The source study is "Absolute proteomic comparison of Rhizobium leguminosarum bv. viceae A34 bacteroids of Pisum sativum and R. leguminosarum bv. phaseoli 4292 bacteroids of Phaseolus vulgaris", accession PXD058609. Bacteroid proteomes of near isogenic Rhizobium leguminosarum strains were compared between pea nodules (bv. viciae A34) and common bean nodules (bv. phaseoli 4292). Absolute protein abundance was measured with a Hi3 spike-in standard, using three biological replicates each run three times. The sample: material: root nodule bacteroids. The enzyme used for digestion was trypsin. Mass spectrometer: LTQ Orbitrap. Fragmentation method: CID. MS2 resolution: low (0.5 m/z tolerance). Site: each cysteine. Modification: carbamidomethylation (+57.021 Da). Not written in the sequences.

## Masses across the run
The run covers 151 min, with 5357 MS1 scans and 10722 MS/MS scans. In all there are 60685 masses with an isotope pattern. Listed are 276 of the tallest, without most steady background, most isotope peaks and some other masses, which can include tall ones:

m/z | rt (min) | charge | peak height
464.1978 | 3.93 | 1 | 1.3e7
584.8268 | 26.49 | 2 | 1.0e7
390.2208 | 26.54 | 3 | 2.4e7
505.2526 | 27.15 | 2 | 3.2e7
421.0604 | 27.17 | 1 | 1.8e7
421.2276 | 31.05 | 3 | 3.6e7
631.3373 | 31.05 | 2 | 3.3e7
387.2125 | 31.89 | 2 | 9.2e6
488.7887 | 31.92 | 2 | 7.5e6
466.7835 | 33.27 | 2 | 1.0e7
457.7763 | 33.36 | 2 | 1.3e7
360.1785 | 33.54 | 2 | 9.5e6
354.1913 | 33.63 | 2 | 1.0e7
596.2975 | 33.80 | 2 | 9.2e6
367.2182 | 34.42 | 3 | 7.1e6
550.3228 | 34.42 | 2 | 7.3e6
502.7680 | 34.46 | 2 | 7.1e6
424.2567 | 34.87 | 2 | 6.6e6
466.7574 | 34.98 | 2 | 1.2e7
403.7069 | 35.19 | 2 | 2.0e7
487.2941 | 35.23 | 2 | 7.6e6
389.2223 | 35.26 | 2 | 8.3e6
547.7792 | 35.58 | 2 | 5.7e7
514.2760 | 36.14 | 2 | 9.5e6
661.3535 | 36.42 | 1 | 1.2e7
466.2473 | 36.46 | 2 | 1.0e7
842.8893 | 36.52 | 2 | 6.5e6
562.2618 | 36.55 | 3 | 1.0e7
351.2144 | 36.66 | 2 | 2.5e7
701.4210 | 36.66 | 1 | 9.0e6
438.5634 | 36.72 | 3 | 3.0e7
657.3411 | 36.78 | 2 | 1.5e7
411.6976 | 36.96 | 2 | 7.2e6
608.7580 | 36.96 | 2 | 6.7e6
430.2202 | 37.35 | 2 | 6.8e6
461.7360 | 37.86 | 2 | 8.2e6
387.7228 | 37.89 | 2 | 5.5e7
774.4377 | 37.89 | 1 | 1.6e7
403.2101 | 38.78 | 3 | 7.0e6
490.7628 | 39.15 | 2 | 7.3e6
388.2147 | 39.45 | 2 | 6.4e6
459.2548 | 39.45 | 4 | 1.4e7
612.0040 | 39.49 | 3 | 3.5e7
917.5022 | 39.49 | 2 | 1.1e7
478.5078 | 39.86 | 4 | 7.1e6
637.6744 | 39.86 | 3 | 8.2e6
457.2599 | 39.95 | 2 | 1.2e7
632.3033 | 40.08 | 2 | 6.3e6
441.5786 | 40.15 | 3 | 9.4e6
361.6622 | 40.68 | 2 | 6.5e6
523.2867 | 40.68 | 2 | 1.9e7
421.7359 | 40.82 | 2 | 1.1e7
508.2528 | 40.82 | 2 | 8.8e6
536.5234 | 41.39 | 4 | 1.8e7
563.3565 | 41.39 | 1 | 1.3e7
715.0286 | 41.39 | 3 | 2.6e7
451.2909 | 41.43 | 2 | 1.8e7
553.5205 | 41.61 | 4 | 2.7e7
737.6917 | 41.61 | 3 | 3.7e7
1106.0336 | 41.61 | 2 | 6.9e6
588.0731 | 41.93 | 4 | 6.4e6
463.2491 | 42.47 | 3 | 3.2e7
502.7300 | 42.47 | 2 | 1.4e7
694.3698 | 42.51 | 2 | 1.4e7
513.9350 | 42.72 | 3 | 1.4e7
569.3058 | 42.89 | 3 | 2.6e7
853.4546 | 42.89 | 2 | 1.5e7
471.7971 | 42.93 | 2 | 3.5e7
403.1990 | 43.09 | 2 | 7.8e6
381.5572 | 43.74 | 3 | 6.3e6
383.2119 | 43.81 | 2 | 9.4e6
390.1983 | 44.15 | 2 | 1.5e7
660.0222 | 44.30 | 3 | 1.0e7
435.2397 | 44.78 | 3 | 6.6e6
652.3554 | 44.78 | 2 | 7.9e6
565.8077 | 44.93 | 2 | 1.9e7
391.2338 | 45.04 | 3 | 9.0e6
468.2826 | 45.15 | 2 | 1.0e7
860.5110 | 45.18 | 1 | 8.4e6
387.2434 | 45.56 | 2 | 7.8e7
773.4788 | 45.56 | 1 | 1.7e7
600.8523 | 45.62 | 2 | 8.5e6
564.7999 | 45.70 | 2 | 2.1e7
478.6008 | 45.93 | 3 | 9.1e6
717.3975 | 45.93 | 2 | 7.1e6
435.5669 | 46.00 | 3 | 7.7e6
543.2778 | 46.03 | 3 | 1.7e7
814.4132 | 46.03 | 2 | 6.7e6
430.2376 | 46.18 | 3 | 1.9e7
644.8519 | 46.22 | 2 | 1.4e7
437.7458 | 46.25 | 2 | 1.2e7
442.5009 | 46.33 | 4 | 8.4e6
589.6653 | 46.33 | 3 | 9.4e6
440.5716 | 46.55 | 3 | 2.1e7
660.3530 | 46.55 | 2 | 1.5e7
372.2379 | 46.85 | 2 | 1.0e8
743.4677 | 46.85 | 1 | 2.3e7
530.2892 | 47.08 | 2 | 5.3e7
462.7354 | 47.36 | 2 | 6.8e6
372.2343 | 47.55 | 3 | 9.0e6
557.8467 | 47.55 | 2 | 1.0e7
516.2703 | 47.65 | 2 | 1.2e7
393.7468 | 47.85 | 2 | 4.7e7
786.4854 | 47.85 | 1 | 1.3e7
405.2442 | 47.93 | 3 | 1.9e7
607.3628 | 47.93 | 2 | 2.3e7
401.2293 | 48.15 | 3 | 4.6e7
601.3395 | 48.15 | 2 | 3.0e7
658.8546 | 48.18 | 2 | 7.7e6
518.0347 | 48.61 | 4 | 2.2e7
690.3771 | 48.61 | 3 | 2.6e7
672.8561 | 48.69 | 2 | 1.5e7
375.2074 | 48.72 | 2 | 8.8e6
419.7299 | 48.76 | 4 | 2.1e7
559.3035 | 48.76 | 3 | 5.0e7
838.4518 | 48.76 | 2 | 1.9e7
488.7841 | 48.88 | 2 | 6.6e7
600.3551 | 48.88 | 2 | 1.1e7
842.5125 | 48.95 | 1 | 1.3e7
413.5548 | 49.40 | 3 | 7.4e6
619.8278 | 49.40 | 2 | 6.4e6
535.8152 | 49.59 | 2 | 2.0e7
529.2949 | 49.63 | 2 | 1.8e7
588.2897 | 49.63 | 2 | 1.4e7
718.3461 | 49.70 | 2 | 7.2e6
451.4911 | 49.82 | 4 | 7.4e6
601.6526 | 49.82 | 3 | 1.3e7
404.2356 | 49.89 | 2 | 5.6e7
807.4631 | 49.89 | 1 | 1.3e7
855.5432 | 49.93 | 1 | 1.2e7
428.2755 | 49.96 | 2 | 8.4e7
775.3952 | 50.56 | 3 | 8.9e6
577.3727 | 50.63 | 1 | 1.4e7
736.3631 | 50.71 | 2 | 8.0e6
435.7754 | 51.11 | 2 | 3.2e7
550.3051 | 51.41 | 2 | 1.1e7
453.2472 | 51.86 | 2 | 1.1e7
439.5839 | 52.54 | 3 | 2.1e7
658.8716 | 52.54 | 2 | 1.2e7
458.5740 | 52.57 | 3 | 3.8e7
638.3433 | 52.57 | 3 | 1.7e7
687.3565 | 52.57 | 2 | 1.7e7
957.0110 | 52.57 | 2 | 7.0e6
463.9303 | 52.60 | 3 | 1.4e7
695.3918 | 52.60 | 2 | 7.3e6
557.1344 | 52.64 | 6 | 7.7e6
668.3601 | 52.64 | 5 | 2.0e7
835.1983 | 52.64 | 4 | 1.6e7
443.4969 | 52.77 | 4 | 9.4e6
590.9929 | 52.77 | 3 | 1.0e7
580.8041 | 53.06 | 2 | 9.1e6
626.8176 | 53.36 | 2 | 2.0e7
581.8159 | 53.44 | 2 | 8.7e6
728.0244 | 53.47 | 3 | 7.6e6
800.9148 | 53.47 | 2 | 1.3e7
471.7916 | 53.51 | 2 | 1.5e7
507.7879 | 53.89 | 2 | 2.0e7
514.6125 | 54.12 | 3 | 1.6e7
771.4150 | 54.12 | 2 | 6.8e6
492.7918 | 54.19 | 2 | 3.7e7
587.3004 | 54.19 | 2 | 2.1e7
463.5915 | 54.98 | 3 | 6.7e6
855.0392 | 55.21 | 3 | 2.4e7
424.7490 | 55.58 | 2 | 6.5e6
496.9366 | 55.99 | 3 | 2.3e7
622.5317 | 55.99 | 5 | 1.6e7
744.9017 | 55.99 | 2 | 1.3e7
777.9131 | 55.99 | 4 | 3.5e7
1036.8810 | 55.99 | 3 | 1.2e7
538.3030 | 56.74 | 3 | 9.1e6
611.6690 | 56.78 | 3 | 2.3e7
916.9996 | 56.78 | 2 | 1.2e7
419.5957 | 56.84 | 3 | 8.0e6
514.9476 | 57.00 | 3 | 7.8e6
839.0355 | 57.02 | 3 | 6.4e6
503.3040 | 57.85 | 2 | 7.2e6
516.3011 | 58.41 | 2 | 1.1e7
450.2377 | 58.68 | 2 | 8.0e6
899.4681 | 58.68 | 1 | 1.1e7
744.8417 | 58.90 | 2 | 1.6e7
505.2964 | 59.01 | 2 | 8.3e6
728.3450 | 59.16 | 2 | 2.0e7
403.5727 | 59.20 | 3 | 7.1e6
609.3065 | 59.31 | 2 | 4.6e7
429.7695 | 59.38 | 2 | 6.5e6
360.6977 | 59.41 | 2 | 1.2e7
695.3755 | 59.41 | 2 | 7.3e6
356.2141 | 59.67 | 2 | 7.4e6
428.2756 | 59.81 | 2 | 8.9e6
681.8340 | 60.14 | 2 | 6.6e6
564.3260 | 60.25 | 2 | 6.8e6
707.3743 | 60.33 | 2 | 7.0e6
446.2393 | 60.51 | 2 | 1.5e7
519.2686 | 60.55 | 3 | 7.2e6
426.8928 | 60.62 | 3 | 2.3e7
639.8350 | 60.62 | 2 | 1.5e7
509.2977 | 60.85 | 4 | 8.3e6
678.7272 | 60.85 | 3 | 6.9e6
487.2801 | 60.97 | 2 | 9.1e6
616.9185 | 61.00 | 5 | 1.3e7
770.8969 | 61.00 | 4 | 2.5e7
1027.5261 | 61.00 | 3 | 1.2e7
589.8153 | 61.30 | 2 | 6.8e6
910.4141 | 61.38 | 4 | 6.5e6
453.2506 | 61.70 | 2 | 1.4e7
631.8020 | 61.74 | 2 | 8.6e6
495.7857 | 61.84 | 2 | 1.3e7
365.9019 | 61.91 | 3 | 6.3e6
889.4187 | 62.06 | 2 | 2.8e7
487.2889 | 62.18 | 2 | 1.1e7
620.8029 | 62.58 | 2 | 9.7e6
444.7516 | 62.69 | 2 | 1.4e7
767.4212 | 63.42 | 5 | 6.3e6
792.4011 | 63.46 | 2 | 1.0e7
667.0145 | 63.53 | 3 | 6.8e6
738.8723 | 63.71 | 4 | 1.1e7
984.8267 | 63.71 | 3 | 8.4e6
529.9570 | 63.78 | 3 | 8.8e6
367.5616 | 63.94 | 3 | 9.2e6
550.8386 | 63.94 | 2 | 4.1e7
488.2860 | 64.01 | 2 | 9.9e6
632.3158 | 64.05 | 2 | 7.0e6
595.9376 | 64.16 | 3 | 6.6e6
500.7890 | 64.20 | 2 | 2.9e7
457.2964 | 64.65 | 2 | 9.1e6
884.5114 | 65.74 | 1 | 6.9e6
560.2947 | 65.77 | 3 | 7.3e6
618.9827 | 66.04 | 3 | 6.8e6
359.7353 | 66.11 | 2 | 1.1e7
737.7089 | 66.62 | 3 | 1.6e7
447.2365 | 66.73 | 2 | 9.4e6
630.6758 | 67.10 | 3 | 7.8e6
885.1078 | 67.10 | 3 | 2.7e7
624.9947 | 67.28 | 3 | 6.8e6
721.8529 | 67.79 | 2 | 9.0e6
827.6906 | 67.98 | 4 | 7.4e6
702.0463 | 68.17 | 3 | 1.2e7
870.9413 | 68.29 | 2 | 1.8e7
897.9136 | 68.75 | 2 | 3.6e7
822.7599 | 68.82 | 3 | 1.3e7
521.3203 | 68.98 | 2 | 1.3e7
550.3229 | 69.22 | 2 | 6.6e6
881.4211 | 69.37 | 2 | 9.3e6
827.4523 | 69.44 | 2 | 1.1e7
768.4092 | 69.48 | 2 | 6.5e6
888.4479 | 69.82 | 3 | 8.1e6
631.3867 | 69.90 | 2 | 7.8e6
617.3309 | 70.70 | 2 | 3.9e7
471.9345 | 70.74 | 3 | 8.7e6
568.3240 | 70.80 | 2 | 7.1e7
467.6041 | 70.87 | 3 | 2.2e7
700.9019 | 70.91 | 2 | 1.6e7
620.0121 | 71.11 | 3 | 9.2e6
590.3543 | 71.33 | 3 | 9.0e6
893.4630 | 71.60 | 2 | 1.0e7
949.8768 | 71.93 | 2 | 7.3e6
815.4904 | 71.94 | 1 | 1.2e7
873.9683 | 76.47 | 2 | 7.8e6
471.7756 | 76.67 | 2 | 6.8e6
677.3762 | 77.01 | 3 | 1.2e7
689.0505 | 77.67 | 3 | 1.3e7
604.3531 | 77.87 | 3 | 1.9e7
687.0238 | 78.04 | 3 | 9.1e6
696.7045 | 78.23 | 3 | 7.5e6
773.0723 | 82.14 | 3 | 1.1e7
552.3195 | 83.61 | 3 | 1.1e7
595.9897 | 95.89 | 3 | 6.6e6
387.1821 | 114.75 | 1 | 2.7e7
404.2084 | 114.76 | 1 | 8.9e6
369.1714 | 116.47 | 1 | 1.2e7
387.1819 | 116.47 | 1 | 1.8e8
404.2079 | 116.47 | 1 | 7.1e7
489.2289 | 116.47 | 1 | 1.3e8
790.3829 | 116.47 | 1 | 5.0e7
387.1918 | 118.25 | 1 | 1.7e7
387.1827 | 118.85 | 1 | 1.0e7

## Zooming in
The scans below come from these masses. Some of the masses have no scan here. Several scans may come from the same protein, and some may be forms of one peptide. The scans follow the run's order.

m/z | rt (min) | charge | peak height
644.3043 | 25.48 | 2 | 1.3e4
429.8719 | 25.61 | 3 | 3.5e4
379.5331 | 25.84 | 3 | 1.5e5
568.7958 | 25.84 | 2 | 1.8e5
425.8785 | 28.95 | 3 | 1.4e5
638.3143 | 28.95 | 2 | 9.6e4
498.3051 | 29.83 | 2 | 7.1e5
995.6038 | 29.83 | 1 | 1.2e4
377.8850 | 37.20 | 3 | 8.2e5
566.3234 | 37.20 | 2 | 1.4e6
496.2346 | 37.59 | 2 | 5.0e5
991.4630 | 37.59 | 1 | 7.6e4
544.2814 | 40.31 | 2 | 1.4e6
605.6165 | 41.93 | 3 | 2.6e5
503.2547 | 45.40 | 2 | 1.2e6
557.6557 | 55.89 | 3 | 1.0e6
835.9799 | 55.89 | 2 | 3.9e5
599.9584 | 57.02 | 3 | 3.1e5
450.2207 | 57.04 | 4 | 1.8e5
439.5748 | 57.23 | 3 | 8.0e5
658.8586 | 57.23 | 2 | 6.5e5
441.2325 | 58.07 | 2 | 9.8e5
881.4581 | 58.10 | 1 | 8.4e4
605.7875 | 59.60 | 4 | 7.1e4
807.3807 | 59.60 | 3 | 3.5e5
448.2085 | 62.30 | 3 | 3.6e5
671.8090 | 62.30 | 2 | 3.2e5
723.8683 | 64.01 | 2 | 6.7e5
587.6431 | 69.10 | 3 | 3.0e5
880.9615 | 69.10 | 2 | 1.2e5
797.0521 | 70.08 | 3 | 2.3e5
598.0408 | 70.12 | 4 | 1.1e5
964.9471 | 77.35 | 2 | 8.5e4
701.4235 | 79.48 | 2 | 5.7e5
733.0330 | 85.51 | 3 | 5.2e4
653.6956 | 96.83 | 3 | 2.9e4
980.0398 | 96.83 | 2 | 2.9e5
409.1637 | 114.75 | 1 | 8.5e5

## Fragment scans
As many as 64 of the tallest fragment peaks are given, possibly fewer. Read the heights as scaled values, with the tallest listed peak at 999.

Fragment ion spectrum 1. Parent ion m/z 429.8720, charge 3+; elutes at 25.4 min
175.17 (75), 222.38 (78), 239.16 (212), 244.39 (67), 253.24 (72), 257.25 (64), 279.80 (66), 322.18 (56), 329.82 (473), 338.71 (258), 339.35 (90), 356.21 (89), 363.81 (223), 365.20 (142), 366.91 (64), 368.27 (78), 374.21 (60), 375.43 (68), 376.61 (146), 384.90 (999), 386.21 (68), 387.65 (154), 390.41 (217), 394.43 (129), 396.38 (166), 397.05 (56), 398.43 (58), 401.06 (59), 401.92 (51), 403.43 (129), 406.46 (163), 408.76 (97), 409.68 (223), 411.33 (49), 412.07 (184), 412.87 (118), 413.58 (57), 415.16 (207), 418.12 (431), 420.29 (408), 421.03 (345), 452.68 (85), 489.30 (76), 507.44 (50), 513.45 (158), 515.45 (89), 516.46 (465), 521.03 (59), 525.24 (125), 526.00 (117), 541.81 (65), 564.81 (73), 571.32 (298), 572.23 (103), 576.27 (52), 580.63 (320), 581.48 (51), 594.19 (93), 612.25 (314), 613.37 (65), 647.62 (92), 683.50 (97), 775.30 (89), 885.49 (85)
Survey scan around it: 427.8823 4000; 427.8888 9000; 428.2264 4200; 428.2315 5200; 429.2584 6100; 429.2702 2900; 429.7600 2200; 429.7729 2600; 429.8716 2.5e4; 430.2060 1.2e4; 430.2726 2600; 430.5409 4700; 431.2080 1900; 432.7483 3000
Interpretation: THEEDYTHKK
Estimated confidence: very high
Next best: none
From: a variant or close relative of Elongation factor G (fusA, B5ZYT2)
What each peak is: y_5-H2O++ 329.82 | y_8-H2O++ 516.46 | b_5 612.25 | b_9++ 571.32 | y_5++ or b_8+++ 338.71 | b_2 239.16 | y_3 412.07 | y_6++ or y_9+++ 396.38 | y_4 513.45 | y_8++ 525.24 | y_9++ or b_5-H2O 594.19 | b_6 775.30 | b_3 368.27 | b_5 M+1 613.37 | b_8++ 507.44

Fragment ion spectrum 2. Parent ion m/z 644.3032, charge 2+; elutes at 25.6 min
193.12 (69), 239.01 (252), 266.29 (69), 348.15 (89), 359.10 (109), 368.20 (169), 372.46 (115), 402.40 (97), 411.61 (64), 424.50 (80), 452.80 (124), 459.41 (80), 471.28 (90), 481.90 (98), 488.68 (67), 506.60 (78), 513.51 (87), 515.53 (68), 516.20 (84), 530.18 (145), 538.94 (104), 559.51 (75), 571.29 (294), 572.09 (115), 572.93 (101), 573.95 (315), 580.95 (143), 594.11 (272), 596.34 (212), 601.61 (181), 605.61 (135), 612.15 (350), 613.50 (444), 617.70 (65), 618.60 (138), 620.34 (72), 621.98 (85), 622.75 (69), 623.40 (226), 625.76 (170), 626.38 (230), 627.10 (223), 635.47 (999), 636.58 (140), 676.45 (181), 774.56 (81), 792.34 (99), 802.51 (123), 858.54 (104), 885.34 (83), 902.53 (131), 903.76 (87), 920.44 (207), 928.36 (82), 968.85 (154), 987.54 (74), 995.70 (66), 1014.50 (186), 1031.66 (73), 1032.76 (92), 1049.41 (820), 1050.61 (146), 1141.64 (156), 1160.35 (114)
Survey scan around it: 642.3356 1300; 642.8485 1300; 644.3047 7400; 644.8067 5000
The same neutral mass as scan 1, at another charge and at about the same time. Shared peaks include that scan's b_2, b_3, b_5 and y_4.
Interpretation: THEEDYTHKK
Estimated confidence: very high
Next best: none
From: a variant or close relative of Elongation factor G (fusA, B5ZYT2)
What each peak is: parent-H2O++ 635.47 | y_8 1049.41 | b_5 612.15 | b_5-H2O or y_9++ 594.11 | b_2 239.01 | y_7 920.44 | y_5 676.45 | b_3 368.20 | b_9 1141.64 | y_8 M+1 1050.61 | y_4 513.51 | y_8-H2O 1031.66

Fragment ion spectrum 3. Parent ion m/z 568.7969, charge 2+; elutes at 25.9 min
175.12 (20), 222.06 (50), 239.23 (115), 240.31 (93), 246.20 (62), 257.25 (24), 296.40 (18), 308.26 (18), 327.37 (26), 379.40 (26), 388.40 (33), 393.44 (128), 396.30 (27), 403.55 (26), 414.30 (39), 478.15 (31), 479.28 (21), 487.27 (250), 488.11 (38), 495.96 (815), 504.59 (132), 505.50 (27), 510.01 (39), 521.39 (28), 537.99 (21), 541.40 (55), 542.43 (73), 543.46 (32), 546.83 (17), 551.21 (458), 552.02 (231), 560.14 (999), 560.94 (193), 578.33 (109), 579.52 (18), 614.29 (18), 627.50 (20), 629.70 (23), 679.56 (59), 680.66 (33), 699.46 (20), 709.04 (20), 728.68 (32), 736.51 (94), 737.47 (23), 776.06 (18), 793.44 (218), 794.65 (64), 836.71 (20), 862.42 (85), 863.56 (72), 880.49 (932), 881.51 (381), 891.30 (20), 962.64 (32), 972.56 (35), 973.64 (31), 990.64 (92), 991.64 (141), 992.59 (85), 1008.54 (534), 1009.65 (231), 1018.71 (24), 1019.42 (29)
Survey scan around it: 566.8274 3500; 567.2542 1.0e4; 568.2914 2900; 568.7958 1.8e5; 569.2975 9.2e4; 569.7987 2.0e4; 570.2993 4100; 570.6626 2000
Interpretation: KQSGGTGQFAR
Estimated confidence: very high
Next best: none
From: Elongation factor G (fusA, B5ZYT2)
What each peak is: parent-H2O++ 560.14 | y_9 880.49 | y_10-H2O++ 495.96 | y_10 1008.54 | y_9 M+1 881.51 | y_10 M+1 1009.65 | y_8 793.44 | y_3 393.44 | b_2-H2O 239.23 | y_5 578.33 | y_7 736.51 | y_9-H2O 862.42 | b_6-NH3 542.43 | y_2 246.20 | b_6-H2O 541.40 | b_10 962.64 | b_6-NH3 M+1 543.46 | y_4 521.39 | b_2 257.25 | y_7 M+1 737.47 | y_1 175.12 | y_5 M+1 579.52

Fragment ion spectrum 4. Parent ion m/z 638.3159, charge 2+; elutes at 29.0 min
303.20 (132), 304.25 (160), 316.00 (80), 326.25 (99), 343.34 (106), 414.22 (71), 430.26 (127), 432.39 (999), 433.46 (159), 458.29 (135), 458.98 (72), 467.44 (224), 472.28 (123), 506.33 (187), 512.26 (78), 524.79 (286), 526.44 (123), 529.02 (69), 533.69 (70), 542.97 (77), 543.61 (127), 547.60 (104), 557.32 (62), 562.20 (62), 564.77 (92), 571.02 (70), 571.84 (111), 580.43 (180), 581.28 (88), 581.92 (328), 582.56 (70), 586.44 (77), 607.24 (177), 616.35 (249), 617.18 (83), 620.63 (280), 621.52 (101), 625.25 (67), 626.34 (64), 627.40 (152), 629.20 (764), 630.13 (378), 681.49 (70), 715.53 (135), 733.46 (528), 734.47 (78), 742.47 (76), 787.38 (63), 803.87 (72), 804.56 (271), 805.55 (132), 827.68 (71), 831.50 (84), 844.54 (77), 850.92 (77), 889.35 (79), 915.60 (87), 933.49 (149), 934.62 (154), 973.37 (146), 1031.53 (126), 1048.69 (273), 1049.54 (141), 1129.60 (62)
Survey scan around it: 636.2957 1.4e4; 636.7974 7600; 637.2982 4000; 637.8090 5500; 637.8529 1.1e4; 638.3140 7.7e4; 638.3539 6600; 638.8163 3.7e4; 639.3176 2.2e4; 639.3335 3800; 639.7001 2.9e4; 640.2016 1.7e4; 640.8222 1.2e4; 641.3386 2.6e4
Interpretation: INDEAVSDERK
Estimated confidence: very high
Next best: none
From: Tyrosine--tRNA ligase (tyrS, A0A154IBN7)
What each peak is: y_3 432.39 | parent-H2O++ 629.20 | y_6 733.46 | y_10++ 581.92 | y_9++ 524.79 | y_9 1048.69 | y_7 804.56 | y_5-H2O 616.35 | y_8++ 467.44 | y_3 M+1 433.46 | y_8 933.49 | b_9 973.37 | y_9 M+1 1049.54 | y_6-H2O 715.53 | y_2 303.20 | y_7 M+1 805.55 | y_9-NH3 1031.53 | b_4 472.28 | b_3 343.34 | b_3-NH3 326.25 | y_8-H2O 915.60 | y_5-H2O M+1 617.18 | y_6 M+1 734.47 | b_8 844.54 | y_3-H2O 414.22 | b_6-NH3 625.25 | y_7-NH3 787.38 | b_10 1129.60

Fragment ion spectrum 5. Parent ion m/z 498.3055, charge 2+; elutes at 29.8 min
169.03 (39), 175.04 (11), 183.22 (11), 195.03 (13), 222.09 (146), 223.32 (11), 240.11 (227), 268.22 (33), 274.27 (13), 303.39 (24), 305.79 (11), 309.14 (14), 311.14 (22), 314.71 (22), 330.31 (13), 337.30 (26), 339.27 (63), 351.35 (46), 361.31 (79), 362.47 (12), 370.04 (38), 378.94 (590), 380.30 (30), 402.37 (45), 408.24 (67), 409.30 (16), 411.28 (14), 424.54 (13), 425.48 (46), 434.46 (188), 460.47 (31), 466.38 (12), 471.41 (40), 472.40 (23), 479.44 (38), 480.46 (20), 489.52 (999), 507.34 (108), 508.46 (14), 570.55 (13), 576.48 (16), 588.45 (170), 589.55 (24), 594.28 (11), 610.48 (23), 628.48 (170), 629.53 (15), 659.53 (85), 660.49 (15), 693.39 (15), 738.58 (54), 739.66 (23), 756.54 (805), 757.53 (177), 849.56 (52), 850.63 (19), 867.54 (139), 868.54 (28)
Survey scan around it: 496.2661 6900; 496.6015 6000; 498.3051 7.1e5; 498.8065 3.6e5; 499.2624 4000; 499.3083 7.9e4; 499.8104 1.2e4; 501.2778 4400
Interpretation: [Gln->pyro-Glu]-QKPAVSVRK
Estimated confidence: very high
Next best: none
From: Putative transcriptional regulator (GGE66_001891, A0A7Z0E4Z1)
What each peak is: y_7 756.54 | y_7++ 378.94 | b_2 240.11 | y_7 M+1 757.53 | y_5 588.45 | b_2-H2O 222.09 | y_8-NH3 867.54 | b_5 507.34 | y_6 659.53 | b_4 408.24 | y_7-H2O 738.58 | b_8 849.56 | y_3 402.37 | y_4-H2O 471.41 | a_5 479.44 | a_4 380.30 | y_8-NH3 M+1 868.54 | b_3 337.30 | y_5 M+1 589.55 | y_2 303.39 | y_7-H2O M+1 739.66 | b_8 M+1 850.63 | b_4 M+1 409.30 | y_6 M+1 660.49 | b_5 M+1 508.46

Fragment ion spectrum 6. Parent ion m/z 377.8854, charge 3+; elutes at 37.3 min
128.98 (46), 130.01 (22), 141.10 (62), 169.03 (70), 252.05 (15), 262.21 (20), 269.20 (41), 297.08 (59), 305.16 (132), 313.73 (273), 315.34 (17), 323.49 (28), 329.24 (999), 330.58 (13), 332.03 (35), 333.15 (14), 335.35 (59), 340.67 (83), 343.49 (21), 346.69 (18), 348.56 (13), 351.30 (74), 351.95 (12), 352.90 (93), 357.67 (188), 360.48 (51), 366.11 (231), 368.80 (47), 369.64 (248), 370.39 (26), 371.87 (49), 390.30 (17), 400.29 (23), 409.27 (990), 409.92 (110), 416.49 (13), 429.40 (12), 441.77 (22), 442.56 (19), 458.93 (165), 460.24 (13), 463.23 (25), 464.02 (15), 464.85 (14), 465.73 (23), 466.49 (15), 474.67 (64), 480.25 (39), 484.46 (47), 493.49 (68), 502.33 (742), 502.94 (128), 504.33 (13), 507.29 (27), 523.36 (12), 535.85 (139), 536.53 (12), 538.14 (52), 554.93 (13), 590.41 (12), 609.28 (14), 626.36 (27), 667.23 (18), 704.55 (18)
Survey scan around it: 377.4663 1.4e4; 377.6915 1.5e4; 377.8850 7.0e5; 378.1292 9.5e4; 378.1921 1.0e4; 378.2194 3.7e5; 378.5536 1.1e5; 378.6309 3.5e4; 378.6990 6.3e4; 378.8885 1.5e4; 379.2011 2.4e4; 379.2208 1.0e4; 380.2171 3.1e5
Interpretation: GASVINTVKDK
Estimated confidence: very high
Next best: none
From: a variant or close relative of Elongation factor G (fusA, B5ZYT2)
What each peak is: y_7++ 409.27 | y_9++ 502.33 | y_8++ 458.93 | y_6++ 352.90 | b_4-H2O 297.08 | b_2 128.98

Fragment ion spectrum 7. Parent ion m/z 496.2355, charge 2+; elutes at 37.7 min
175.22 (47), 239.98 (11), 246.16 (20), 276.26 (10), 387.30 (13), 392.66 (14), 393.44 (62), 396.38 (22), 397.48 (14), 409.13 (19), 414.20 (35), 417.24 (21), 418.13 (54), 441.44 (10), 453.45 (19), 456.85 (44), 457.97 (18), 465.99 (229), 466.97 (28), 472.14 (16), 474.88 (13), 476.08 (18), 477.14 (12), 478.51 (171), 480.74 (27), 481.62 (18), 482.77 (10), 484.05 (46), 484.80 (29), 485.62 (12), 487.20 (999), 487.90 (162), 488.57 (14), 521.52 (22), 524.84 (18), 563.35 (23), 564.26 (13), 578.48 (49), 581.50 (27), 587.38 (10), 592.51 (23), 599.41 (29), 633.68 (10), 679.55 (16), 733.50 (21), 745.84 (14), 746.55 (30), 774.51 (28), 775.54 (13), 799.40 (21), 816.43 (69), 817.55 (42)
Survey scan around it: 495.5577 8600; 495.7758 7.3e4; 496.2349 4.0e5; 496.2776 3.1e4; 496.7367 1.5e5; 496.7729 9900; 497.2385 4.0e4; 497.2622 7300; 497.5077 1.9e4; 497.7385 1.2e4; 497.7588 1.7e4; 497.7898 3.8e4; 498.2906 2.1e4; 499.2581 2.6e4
Compared with scan 3, this peptide measures about 145.12 Da lighter. Shared peaks include scan 3's y_1, y_3, y_4 and y_5.
Interpretation: [Gln->pyro-Glu]-QSGGTGQFAR
Estimated confidence: very high
Next best: none
From: Elongation factor G (fusA, B5ZYT2)
What each peak is: parent-H2O++ 487.20 | y_3 393.44 | y_5 578.48 | y_1 175.22 | b_5 414.20 | b_8 746.55 | b_7 599.41 | b_7-H2O 581.50 | y_4 521.52 | b_5-H2O 396.38 | b_9-H2O 799.40

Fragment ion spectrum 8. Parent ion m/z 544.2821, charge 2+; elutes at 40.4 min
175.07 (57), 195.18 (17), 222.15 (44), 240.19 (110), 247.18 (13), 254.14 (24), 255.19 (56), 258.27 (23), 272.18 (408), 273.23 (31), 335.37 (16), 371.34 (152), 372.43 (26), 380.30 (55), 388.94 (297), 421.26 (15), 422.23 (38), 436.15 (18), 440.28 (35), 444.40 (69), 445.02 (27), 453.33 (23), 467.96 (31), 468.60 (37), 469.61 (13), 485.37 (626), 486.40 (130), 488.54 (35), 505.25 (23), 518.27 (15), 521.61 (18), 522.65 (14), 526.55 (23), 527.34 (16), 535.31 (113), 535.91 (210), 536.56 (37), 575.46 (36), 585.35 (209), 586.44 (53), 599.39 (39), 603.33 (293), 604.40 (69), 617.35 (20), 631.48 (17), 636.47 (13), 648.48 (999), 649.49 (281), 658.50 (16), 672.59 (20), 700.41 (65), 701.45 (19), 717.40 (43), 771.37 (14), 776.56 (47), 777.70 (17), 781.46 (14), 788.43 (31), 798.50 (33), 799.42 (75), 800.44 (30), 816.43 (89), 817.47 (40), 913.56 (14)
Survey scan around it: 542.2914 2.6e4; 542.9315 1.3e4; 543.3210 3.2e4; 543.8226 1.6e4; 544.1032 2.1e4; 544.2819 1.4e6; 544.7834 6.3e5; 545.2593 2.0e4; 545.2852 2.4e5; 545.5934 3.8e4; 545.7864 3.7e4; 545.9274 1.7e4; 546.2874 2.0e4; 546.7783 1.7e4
Interpretation: [Gln->pyro-Glu]-QAEKYNVPR
Estimated confidence: very high
Next best: none
From: Elongation factor G (fusA, B5ZYT2)
What each peak is: y_5 648.48 | y_4 485.37 | y_2 272.18 | y_6++ 388.94 | b_5 603.33 | y_5 M+1 649.49 | b_5-H2O 585.35 | y_3 371.34 | y_4 M+1 486.40 | parent-H2O++ 535.31 | b_7 816.43 | b_7-NH3 799.42 | b_5 M+1 604.40 | b_6-NH3 700.41 | y_1 175.07 | y_2-NH3 255.19 | y_6 776.56 | b_6 717.40 | b_7 M+1 817.47 | b_4-H2O 422.23 | b_4 440.28 | b_7-H2O 798.50 | a_7 788.43 | b_7-NH3 M+1 800.44 | y_3 M+1 372.43 | y_2-H2O 254.14 | y_7++ 453.33 | b_6-NH3 M+1 701.45 | y_6 M+1 777.70 | b_8 913.56

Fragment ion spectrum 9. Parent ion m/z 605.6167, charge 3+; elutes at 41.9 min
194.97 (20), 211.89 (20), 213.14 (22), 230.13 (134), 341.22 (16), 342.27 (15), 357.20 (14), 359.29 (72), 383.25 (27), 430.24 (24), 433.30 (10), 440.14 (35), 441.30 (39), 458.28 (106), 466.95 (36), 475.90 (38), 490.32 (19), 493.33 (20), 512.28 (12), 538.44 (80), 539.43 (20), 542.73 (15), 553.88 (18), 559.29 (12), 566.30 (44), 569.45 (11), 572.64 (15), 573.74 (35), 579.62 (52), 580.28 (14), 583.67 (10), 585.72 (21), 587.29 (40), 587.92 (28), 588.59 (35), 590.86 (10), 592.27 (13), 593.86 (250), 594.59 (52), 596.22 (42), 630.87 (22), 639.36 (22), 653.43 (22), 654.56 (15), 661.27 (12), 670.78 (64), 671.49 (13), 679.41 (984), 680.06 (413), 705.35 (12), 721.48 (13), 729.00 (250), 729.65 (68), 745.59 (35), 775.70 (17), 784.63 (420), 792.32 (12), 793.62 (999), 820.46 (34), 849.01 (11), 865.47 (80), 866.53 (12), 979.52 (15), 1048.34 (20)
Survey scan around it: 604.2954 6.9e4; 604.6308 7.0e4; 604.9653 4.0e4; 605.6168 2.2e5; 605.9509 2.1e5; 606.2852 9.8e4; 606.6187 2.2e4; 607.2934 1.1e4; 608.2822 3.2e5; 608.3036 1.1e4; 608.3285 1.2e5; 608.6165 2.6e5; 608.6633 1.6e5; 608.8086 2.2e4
Interpretation: TQEVPSGHNPDDYVTR
Estimated confidence: very high
Next best: none
From: Prolyl oligopeptidase family serine peptidase (GUK36_17110, A0A444I7P8)
What each peak is: y_14++ 793.62 | y_12++ 679.41 | y_14-H2O++ 784.63 | y_13++ 729.00 | b_2 230.13 | b_4 458.28 | y_7 865.47 | y_4 538.44 | b_3 359.29 | y_10++ 587.29 | b_4-NH3 441.30 | b_9++ 475.90 | a_4 430.24 | y_5 653.43 | b_2-NH3 213.14 | b_12++ 639.36 | y_4 M+1 539.43 | y_8 979.52 | y_7 M+1 866.53

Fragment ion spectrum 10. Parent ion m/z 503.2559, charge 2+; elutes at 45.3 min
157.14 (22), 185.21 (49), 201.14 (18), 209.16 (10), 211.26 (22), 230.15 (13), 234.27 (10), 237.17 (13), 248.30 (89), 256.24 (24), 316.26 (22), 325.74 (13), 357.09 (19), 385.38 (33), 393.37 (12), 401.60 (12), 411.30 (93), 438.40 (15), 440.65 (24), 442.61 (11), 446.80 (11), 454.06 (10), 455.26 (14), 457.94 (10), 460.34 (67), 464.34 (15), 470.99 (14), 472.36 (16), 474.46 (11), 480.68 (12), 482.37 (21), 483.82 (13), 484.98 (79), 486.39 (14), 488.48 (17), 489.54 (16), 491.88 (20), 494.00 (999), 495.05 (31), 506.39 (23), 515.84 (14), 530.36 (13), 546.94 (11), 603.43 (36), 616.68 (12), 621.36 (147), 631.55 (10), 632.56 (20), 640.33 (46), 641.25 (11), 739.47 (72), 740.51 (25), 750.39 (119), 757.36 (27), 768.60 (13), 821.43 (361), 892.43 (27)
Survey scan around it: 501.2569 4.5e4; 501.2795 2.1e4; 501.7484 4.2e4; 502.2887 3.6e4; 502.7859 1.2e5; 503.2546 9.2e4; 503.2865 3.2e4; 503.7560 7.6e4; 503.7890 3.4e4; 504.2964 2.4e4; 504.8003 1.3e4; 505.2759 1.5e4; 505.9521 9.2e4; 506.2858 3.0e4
Interpretation: LAAEDPSFR
Estimated confidence: very high
Next best: none
From: Elongation factor G (fusA, B5ZYT2)
What each peak is: parent-H2O++ 494.00 | y_7 821.43 | y_5 621.36 | y_6 750.39 | y_7++ 411.30 | b_2 185.21 | y_5-H2O 603.43 | b_4 385.38 | y_8 892.43 | b_3 256.24 | y_4 506.39 | b_5-H2O 482.37

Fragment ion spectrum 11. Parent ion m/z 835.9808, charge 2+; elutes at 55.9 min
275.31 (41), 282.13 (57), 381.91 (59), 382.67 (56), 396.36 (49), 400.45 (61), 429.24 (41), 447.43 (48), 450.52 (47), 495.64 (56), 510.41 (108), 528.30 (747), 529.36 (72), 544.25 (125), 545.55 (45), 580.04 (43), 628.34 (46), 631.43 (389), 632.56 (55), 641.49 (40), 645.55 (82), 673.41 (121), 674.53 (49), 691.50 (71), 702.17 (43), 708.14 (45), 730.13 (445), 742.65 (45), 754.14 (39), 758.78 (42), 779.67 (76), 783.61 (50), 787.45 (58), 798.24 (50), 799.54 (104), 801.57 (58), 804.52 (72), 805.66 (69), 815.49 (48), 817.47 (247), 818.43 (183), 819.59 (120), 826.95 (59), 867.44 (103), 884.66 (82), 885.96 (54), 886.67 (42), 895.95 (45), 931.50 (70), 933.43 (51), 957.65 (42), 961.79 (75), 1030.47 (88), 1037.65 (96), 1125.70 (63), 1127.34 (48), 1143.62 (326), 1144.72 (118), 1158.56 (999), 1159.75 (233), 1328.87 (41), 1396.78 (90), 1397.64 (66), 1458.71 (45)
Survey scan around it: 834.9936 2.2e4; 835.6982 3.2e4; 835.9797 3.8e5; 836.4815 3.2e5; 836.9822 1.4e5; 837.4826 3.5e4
Interpretation: IVGGSVPKEYIPGVQK
Estimated confidence: very high
Next best: none
From: Elongation factor G (fusA, B5ZYT2)
What each peak is: y_10 1158.56 | y_5 528.30 | y_14++ 730.13 | b_11 1143.62 | y_10 M+1 1159.75 | b_11 M+1 1144.72 | y_5-H2O 510.41 | b_9 867.44 | b_14 1396.78 | b_10 1030.47 | y_7 804.52 | y_5 M+1 529.36 | b_14 M+1 1397.64 | b_11-H2O 1125.70 | parent-H2O++ 826.95 | y_7-NH3 787.45 | y_8 933.43 | b_5-H2O 396.36 | y_14 1458.71 | y_6 641.49

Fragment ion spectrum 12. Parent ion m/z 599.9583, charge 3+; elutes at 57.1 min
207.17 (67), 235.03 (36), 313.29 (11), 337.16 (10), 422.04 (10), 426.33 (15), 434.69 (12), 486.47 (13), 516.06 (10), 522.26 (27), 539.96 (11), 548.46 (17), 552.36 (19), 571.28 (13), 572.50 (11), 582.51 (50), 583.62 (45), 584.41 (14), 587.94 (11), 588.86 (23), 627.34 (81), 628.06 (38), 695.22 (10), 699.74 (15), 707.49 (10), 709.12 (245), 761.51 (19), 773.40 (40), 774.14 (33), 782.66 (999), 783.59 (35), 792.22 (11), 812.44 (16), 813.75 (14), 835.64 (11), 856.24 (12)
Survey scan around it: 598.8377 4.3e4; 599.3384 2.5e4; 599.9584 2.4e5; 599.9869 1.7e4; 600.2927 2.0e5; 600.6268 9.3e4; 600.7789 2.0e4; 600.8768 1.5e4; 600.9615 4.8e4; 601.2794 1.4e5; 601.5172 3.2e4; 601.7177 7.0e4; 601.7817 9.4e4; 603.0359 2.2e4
Interpretation: SFFYSALDENHRPSK
Estimated confidence: very high
Next best: none
From: Prolyl oligopeptidase family serine peptidase (GUK36_17110, A0A444I7P8)
What each peak is: y_13++ 782.66 | y_12++ 709.12 | y_11++ 627.34 | a_2 207.17 | y_13-H2O++ 773.40 | b_2 235.03

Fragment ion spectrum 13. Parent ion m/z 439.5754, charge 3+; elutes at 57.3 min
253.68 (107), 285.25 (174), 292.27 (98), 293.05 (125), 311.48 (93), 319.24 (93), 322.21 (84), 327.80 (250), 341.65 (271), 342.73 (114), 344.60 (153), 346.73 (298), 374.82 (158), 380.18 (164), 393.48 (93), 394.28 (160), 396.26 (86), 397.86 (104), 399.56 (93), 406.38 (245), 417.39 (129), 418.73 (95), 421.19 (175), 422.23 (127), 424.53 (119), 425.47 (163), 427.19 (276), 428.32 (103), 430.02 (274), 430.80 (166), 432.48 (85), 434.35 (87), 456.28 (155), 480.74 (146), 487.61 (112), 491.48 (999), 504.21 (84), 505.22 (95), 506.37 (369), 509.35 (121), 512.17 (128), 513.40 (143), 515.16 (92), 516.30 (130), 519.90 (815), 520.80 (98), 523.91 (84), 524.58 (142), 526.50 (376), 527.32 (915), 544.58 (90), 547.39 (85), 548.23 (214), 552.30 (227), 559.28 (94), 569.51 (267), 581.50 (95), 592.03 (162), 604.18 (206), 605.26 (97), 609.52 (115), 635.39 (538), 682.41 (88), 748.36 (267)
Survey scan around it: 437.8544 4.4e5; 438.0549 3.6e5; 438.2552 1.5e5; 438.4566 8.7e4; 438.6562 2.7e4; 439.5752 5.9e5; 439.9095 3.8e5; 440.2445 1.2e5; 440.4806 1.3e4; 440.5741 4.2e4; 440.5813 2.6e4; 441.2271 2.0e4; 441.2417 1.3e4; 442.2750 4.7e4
Interpretation: KAGAQLLEPMMK
Estimated confidence: very high
Next best: none
From: Elongation factor G (fusA, B5ZYT2)
What each peak is: y_5 635.39 | y_4 506.37 | y_6 748.36 | b_6 569.51 | b_8++ 406.38 | b_6++ 285.25 | y_6++ 374.82 | b_5 456.28 | b_7 682.41

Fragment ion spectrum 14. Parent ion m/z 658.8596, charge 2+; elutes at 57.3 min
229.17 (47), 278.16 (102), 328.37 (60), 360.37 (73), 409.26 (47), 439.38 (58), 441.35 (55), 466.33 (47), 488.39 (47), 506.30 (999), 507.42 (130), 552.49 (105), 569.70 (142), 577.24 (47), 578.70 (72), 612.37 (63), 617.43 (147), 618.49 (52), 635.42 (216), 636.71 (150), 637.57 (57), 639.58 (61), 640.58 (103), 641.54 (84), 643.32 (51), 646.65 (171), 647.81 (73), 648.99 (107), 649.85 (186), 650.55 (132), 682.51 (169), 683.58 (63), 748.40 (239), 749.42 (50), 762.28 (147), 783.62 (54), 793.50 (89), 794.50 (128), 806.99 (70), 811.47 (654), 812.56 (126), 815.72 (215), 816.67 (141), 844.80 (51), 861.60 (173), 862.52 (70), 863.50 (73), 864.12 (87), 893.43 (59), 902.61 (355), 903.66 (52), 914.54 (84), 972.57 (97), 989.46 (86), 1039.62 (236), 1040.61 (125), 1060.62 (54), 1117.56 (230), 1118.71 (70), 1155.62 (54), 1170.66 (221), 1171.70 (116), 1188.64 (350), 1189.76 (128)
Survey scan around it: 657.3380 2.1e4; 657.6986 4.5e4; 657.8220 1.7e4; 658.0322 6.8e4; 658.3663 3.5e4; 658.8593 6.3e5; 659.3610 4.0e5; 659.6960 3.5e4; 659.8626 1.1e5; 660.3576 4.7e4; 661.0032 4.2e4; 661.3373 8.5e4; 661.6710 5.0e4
Same neutral mass as scan 13, in a different charge state and at about the same time. Shared peaks include scan 13's b_7, y_4, y_5 and y_6.
Interpretation: KAGAQLLEPMMK
Estimated confidence: very high
Next best: none
From: Elongation factor G (fusA, B5ZYT2)
What each peak is: y_4 506.30 | b_8 811.47 | y_11 1188.64 | y_6 748.40 | b_10 1039.62 | y_10 1117.56 | b_11 1170.66 | y_5 635.42 | parent-H2O++ 649.85 | y_7 861.60 | b_7 682.51 | y_5-H2O 617.43 | y_4 M+1 507.42 | b_8-NH3 794.50 | y_11 M+1 1189.76 | b_8 M+1 812.56 | b_10 M+1 1040.61 | b_11 M+1 1171.70 | y_2 278.16 | y_8-NH3 972.57 | b_8-H2O 793.50 | y_8 989.46 | y_10 M+1 1118.71 | y_7 M+1 862.52 | b_7 M+1 683.58 | b_4 328.37 | b_5-NH3 439.38 | y_9 1060.62 | a_8 783.62 | y_5-H2O M+1 618.49 | y_6 M+1 749.42 | a_3 229.17 | y_3 409.26 | y_4-H2O 488.39

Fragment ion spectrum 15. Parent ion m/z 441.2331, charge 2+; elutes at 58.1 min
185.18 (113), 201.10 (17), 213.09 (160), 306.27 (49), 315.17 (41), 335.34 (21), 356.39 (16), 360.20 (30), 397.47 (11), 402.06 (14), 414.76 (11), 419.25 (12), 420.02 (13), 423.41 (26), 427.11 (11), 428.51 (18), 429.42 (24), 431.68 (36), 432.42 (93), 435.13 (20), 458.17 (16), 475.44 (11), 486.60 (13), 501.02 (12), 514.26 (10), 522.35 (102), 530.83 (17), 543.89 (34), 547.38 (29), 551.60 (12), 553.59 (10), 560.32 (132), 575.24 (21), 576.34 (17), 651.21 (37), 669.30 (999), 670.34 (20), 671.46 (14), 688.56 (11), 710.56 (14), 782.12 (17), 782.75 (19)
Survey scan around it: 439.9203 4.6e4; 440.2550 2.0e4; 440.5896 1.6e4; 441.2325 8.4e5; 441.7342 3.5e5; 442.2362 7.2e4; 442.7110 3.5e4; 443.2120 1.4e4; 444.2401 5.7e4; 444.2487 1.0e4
Interpretation: VLFSEMR
Estimated confidence: high
Next best: none
From: Prolyl oligopeptidase family serine peptidase (GUK36_17110, A0A444I7P8)
What each peak is: y_5 669.30 | b_2 213.09 | a_2 185.18 | y_4 522.35 | parent-H2O++ 432.42 | y_2 306.27 | y_5-H2O 651.21 | b_3 360.20 | b_4-H2O 429.42 | y_5++ 335.34 | y_3 435.13 | y_5 M+1 670.34

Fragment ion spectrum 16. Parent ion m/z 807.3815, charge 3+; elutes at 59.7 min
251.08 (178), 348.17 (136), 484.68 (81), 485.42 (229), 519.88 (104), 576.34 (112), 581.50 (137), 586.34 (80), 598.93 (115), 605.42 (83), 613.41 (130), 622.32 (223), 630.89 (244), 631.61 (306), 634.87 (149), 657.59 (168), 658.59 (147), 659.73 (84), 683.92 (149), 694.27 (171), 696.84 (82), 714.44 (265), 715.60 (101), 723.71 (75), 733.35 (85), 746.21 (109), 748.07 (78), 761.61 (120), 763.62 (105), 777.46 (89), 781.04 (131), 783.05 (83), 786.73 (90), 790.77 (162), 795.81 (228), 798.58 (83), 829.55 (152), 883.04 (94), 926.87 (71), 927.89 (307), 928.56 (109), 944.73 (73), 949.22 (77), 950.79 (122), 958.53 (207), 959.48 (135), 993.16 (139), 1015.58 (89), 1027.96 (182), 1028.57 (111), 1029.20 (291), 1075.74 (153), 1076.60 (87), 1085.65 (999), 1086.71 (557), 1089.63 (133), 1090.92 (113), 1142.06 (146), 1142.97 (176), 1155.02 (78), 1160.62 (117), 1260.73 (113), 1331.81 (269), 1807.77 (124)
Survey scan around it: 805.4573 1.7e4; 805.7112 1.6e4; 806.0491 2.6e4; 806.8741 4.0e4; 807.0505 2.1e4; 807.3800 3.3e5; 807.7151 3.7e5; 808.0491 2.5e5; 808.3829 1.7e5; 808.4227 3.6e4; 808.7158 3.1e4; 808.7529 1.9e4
Interpretation: HLDAENTYMNAAMEDTKPLQK
Estimated confidence: very high
Next best: none
From: Prolyl oligopeptidase family serine peptidase (GUK36_17110, A0A444I7P8)
What each peak is: y_19++ 1085.65 | y_16++ 927.89 | b_12 1331.81 | y_6 714.44 | b_11++ 630.89 | y_4 485.42 | y_8 958.53 | y_18++ 1027.96 | b_2 251.08 | b_12-H2O++ 657.59 | y_7 829.55 | y_20++ 1142.06 | b_3-H2O 348.17 | y_8 M+1 959.48 | y_9 1089.63 | y_5 613.41 | b_16 1807.77 | y_10 1160.62 | b_11 1260.73 | y_6 M+1 715.60 | b_10-H2O++ 586.34 | b_8 944.73

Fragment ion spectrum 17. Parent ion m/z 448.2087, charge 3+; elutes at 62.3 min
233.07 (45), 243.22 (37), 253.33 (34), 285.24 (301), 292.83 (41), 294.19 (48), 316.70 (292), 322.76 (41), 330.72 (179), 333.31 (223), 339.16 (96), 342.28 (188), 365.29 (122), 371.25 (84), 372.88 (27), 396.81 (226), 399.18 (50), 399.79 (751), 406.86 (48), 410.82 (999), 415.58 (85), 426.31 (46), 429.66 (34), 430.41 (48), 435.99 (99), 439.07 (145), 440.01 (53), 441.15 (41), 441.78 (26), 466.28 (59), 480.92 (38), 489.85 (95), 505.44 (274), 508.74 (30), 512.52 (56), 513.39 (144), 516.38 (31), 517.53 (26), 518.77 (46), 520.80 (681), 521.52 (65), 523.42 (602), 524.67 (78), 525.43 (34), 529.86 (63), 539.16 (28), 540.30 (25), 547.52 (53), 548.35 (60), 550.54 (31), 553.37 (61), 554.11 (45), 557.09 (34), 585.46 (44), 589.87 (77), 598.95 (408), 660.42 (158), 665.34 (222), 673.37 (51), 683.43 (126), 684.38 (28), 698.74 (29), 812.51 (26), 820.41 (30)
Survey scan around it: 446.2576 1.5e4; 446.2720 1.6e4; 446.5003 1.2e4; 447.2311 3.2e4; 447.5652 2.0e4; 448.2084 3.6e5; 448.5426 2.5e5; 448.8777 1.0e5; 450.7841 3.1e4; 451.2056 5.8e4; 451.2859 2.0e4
Interpretation: FHPMFCGTAFK
Estimated confidence: very high
Next best: none
From: Elongation factor G (fusA, B5ZYT2)
What each peak is: b_6++ 410.82 | y_9-H2O++ 520.80 | y_5 523.42 | b_2 285.24 | y_6-H2O++ 333.31 | y_6++ 342.28 | b_5++ 330.72 | b_5 660.42 | b_4 513.39 | y_6 683.43 | y_3 365.29 | b_8++ 489.85 | y_9++ 529.86 | y_4 466.28 | y_2 294.19 | b_6 820.41 | y_6 M+1 684.38

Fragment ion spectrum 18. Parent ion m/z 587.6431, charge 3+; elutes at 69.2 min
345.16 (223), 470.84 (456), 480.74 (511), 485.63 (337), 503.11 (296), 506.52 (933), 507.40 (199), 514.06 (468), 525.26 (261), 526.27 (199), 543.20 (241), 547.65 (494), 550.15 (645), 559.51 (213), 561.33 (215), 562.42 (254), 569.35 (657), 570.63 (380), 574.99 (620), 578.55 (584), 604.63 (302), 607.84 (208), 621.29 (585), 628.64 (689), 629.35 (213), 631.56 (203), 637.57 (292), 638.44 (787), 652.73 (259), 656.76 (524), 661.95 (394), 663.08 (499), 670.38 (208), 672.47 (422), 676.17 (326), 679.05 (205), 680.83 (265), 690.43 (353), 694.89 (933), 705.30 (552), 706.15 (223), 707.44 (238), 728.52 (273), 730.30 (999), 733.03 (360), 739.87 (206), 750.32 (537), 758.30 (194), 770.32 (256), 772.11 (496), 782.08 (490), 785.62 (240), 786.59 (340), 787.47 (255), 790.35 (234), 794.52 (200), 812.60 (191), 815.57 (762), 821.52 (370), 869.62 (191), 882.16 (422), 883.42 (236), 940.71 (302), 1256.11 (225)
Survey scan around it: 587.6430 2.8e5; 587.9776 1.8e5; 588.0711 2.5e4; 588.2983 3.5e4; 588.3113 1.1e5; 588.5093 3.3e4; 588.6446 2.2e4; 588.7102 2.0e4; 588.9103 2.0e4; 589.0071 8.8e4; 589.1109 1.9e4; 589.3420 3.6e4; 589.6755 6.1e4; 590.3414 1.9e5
Against scan 10, the neutral mass is about 755.41 Da heavier. The peaks in common include that scan's y_5, y_6 and y_7. Shifted by that mass: scan 10's b_2 to 940.71 (b_9 here).
Interpretation: MGLALNRLAAEDPSFR
Estimated confidence: very high
Next best: none
From: Elongation factor G (fusA, B5ZYT2)
What each peak is: y_13++ 730.30 | b_10++ 506.52 | y_12++ 694.89 | y_11++ 638.44 | y_15++ 815.57 | b_12++ 628.64 | y_5 621.29 | y_6 750.32 | b_9++ 470.84 | b_11++ 570.63 | y_7 821.52 | b_9 940.71 | y_9++ 503.11 | y_14+++ 525.26 | a_4 345.16 | y_11-H2O++ 629.35 | b_8 869.62

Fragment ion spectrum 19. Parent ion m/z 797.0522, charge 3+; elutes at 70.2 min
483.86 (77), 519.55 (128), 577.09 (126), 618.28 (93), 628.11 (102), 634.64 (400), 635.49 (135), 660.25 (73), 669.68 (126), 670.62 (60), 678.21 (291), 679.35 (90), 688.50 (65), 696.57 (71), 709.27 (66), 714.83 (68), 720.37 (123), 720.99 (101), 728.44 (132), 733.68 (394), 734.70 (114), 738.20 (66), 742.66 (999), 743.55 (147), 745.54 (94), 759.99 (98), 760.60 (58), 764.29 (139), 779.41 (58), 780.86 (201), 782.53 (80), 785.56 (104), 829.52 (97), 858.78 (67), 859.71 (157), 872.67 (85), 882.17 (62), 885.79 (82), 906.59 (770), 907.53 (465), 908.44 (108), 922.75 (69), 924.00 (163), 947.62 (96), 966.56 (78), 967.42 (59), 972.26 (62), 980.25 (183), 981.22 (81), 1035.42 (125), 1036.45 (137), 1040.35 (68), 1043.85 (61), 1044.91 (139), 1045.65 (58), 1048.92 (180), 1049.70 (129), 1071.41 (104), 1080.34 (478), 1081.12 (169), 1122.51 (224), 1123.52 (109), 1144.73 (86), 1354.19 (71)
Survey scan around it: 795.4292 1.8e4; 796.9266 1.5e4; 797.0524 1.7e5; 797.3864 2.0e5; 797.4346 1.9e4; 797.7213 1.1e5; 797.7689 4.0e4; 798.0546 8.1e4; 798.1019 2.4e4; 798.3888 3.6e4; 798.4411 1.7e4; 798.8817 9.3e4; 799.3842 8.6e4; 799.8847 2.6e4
Interpretation: TEAEIERHADDSEPLSMLAFK
Estimated confidence: very high
Next best: none
From: a variant or close relative of Elongation factor G (fusA, B5ZYT2)
What each peak is: b_13++ 742.66 | y_8 906.59 | y_19++ 1080.34 | y_8 M+1 907.53 | b_11++ 634.64 | b_13-H2O++ or b_13-NH3++ 733.68 | b_12++ or y_6-H2O 678.21 | y_10 1122.51 | y_14++ 780.86 | y_17++ 980.25 | b_19++ 1048.92 | y_18++ 1044.91 | b_9++ 519.55 | b_10++ 577.09 | y_9 1035.42 | y_10 M+1 1123.52 | b_7 829.52 | y_20++ 1144.73 | b_8 966.56 | b_8++ 483.86 | y_15++ 858.78 | b_8 M+1 967.42

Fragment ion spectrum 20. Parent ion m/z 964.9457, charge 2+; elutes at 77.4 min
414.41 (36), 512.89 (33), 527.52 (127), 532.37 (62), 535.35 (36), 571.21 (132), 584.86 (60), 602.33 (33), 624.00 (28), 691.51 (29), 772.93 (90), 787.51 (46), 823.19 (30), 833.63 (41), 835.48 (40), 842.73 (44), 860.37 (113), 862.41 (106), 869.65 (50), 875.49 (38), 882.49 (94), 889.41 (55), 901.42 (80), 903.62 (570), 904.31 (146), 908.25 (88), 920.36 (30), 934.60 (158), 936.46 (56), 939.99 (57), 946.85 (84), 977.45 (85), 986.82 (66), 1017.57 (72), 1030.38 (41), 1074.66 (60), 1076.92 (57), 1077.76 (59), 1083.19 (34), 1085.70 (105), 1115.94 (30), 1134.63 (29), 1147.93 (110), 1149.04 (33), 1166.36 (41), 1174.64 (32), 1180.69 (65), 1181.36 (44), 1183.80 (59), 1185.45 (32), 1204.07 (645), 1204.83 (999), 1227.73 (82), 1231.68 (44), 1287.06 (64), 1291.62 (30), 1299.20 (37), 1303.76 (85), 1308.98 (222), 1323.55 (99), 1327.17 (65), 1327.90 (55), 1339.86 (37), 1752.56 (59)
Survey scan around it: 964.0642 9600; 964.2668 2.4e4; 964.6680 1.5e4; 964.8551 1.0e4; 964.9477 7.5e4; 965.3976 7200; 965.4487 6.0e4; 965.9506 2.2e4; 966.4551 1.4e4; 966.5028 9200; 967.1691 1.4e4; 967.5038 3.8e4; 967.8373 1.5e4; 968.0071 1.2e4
Interpretation: unidentified

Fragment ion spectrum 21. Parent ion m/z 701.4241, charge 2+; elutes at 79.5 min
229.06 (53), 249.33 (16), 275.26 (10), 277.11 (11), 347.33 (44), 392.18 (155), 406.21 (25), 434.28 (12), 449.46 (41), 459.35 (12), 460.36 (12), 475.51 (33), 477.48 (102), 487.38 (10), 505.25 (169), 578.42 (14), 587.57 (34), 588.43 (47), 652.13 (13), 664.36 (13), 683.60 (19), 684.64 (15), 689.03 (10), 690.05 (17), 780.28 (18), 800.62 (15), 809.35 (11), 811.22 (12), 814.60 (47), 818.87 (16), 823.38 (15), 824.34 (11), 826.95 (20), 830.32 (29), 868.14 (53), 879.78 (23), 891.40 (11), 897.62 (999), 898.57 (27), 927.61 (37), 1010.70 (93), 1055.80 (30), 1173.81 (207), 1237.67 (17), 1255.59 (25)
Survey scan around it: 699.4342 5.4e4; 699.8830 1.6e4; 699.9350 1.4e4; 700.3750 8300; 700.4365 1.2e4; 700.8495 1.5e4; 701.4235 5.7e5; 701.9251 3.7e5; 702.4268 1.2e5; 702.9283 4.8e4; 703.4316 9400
Interpretation: VEYLPVIIQTVK
Estimated confidence: very high
Next best: none
From: Nodulin-30 (NPV30, Q41121, Phaseolus vulgaris)
What each peak is: y_8 897.62 | y_10 1173.81 | b_4 505.25 | b_3 392.18 | a_4 477.48 | y_9 1010.70 | y_5 588.43 | b_7 814.60 | y_3 347.33 | y_8++ 449.46 | b_8 927.61 | y_10++ 587.57 | y_4 475.51 | b_9 1055.80 | y_8 M+1 898.57 | b_11 1255.59 | y_8-H2O 879.78

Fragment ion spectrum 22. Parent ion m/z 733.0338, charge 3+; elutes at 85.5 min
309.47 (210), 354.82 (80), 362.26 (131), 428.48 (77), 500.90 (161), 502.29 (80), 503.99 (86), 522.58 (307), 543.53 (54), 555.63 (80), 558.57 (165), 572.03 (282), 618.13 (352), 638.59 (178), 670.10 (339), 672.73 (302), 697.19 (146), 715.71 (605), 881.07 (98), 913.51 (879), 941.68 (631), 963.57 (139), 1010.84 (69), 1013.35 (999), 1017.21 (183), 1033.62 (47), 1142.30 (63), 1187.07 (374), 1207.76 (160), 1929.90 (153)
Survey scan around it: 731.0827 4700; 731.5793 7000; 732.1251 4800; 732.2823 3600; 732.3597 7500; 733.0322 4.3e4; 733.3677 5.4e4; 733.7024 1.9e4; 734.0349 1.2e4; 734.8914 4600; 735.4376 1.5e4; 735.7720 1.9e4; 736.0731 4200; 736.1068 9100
Interpretation: none found

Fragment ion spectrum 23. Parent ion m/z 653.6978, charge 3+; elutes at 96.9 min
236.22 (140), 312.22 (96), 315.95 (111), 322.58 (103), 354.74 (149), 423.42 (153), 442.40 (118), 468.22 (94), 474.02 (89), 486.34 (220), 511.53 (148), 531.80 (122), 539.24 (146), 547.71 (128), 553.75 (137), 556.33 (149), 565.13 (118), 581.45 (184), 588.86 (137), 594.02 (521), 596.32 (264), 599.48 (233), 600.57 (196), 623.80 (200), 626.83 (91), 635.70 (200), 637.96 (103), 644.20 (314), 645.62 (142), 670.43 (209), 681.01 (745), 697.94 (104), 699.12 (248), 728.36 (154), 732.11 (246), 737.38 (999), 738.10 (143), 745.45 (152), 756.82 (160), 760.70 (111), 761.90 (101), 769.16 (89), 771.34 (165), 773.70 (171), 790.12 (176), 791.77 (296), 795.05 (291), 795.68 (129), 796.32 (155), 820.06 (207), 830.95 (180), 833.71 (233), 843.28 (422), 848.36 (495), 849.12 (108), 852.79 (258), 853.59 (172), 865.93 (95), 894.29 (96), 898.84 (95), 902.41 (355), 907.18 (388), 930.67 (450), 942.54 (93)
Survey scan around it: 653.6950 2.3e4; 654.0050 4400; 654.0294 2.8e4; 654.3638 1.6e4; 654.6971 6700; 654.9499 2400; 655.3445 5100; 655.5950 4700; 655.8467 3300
Interpretation: GIESVLSSGPLAGFPMLGVK
Estimated confidence: high
Next best: none
From: Elongation factor G (fusA, B5ZYT2)
What each peak is: y_15++ 737.38 | y_14++ 681.01 | y_12++ 594.02 | y_8 848.36 | b_19++ 907.18 | y_6 644.20 | b_6 599.48 | b_5 486.34 | b_12++ 556.33

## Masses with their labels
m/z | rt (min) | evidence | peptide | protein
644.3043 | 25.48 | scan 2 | THEEDYTHKK | a variant or close relative of fusA
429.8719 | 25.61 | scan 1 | THEEDYTHKK | a variant or close relative of fusA
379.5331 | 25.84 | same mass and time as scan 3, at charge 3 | KQSGGTGQFAR | fusA
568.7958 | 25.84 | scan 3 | KQSGGTGQFAR | fusA
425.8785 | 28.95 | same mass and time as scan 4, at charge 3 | INDEAVSDERK | tyrS
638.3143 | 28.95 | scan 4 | INDEAVSDERK | tyrS
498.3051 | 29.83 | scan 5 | [Gln->pyro-Glu]-QKPAVSVRK | Putative transcriptional regulator (A0A7Z0E4Z1)
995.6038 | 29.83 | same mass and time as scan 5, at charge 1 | [Gln->pyro-Glu]-QKPAVSVRK | Putative transcriptional regulator (A0A7Z0E4Z1)
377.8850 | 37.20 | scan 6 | GASVINTVKDK | a variant or close relative of fusA
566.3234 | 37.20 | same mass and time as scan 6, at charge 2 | GASVINTVKDK | a variant or close relative of fusA
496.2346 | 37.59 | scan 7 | [Gln->pyro-Glu]-QSGGTGQFAR | fusA
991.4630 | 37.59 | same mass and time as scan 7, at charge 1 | [Gln->pyro-Glu]-QSGGTGQFAR | fusA
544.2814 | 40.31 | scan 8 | [Gln->pyro-Glu]-QAEKYNVPR | fusA
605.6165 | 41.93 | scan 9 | TQEVPSGHNPDDYVTR | Prolyl oligopeptidase family serine peptidase (A0A444I7P8)
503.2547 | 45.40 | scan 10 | LAAEDPSFR | fusA
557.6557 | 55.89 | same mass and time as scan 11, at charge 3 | IVGGSVPKEYIPGVQK | fusA
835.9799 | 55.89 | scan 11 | IVGGSVPKEYIPGVQK | fusA
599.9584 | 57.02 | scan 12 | SFFYSALDENHRPSK | Prolyl oligopeptidase family serine peptidase (A0A444I7P8)
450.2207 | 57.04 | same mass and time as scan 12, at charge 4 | SFFYSALDENHRPSK | Prolyl oligopeptidase family serine peptidase (A0A444I7P8)
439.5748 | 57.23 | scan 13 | KAGAQLLEPMMK | fusA
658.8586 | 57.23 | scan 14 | KAGAQLLEPMMK | fusA
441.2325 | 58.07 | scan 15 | VLFSEMR | Prolyl oligopeptidase family serine peptidase (A0A444I7P8)
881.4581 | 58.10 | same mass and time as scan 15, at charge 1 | VLFSEMR | Prolyl oligopeptidase family serine peptidase (A0A444I7P8)
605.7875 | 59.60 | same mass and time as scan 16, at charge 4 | HLDAENTYMNAAMEDTKPLQK | Prolyl oligopeptidase family serine peptidase (A0A444I7P8)
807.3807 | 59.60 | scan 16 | HLDAENTYMNAAMEDTKPLQK | Prolyl oligopeptidase family serine peptidase (A0A444I7P8)
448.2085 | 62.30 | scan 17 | FHPMFCGTAFK | fusA
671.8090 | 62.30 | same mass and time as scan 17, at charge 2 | FHPMFCGTAFK | fusA
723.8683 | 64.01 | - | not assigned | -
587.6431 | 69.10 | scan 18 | MGLALNRLAAEDPSFR | fusA
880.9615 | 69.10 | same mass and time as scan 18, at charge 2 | MGLALNRLAAEDPSFR | fusA
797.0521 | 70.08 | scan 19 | TEAEIERHADDSEPLSMLAFK | a variant or close relative of fusA
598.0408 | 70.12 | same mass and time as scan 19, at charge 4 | TEAEIERHADDSEPLSMLAFK | a variant or close relative of fusA
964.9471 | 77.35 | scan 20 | not assigned | -
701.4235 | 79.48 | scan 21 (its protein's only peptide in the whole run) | VEYLPVIIQTVK | NPV30 (rests on one peptide)
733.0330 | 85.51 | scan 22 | not assigned | -
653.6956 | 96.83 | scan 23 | GIESVLSSGPLAGFPMLGVK | fusA
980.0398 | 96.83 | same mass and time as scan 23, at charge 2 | GIESVLSSGPLAGFPMLGVK | fusA
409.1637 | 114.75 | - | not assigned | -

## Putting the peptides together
- Scans 1, 2, 3, 6, 7, 8, 10, 11, 13, 14, 17, 18, 19 and 23: 12 peptides of Elongation factor G (fusA, B5ZYT2) or of its close relatives.
- Scans 9, 12, 15 and 16: 4 peptides of Prolyl oligopeptidase family serine peptidase (GUK36_17110, A0A444I7P8). These scans cover residues 56-83, 204-218 and 424-439 of its 702 residues.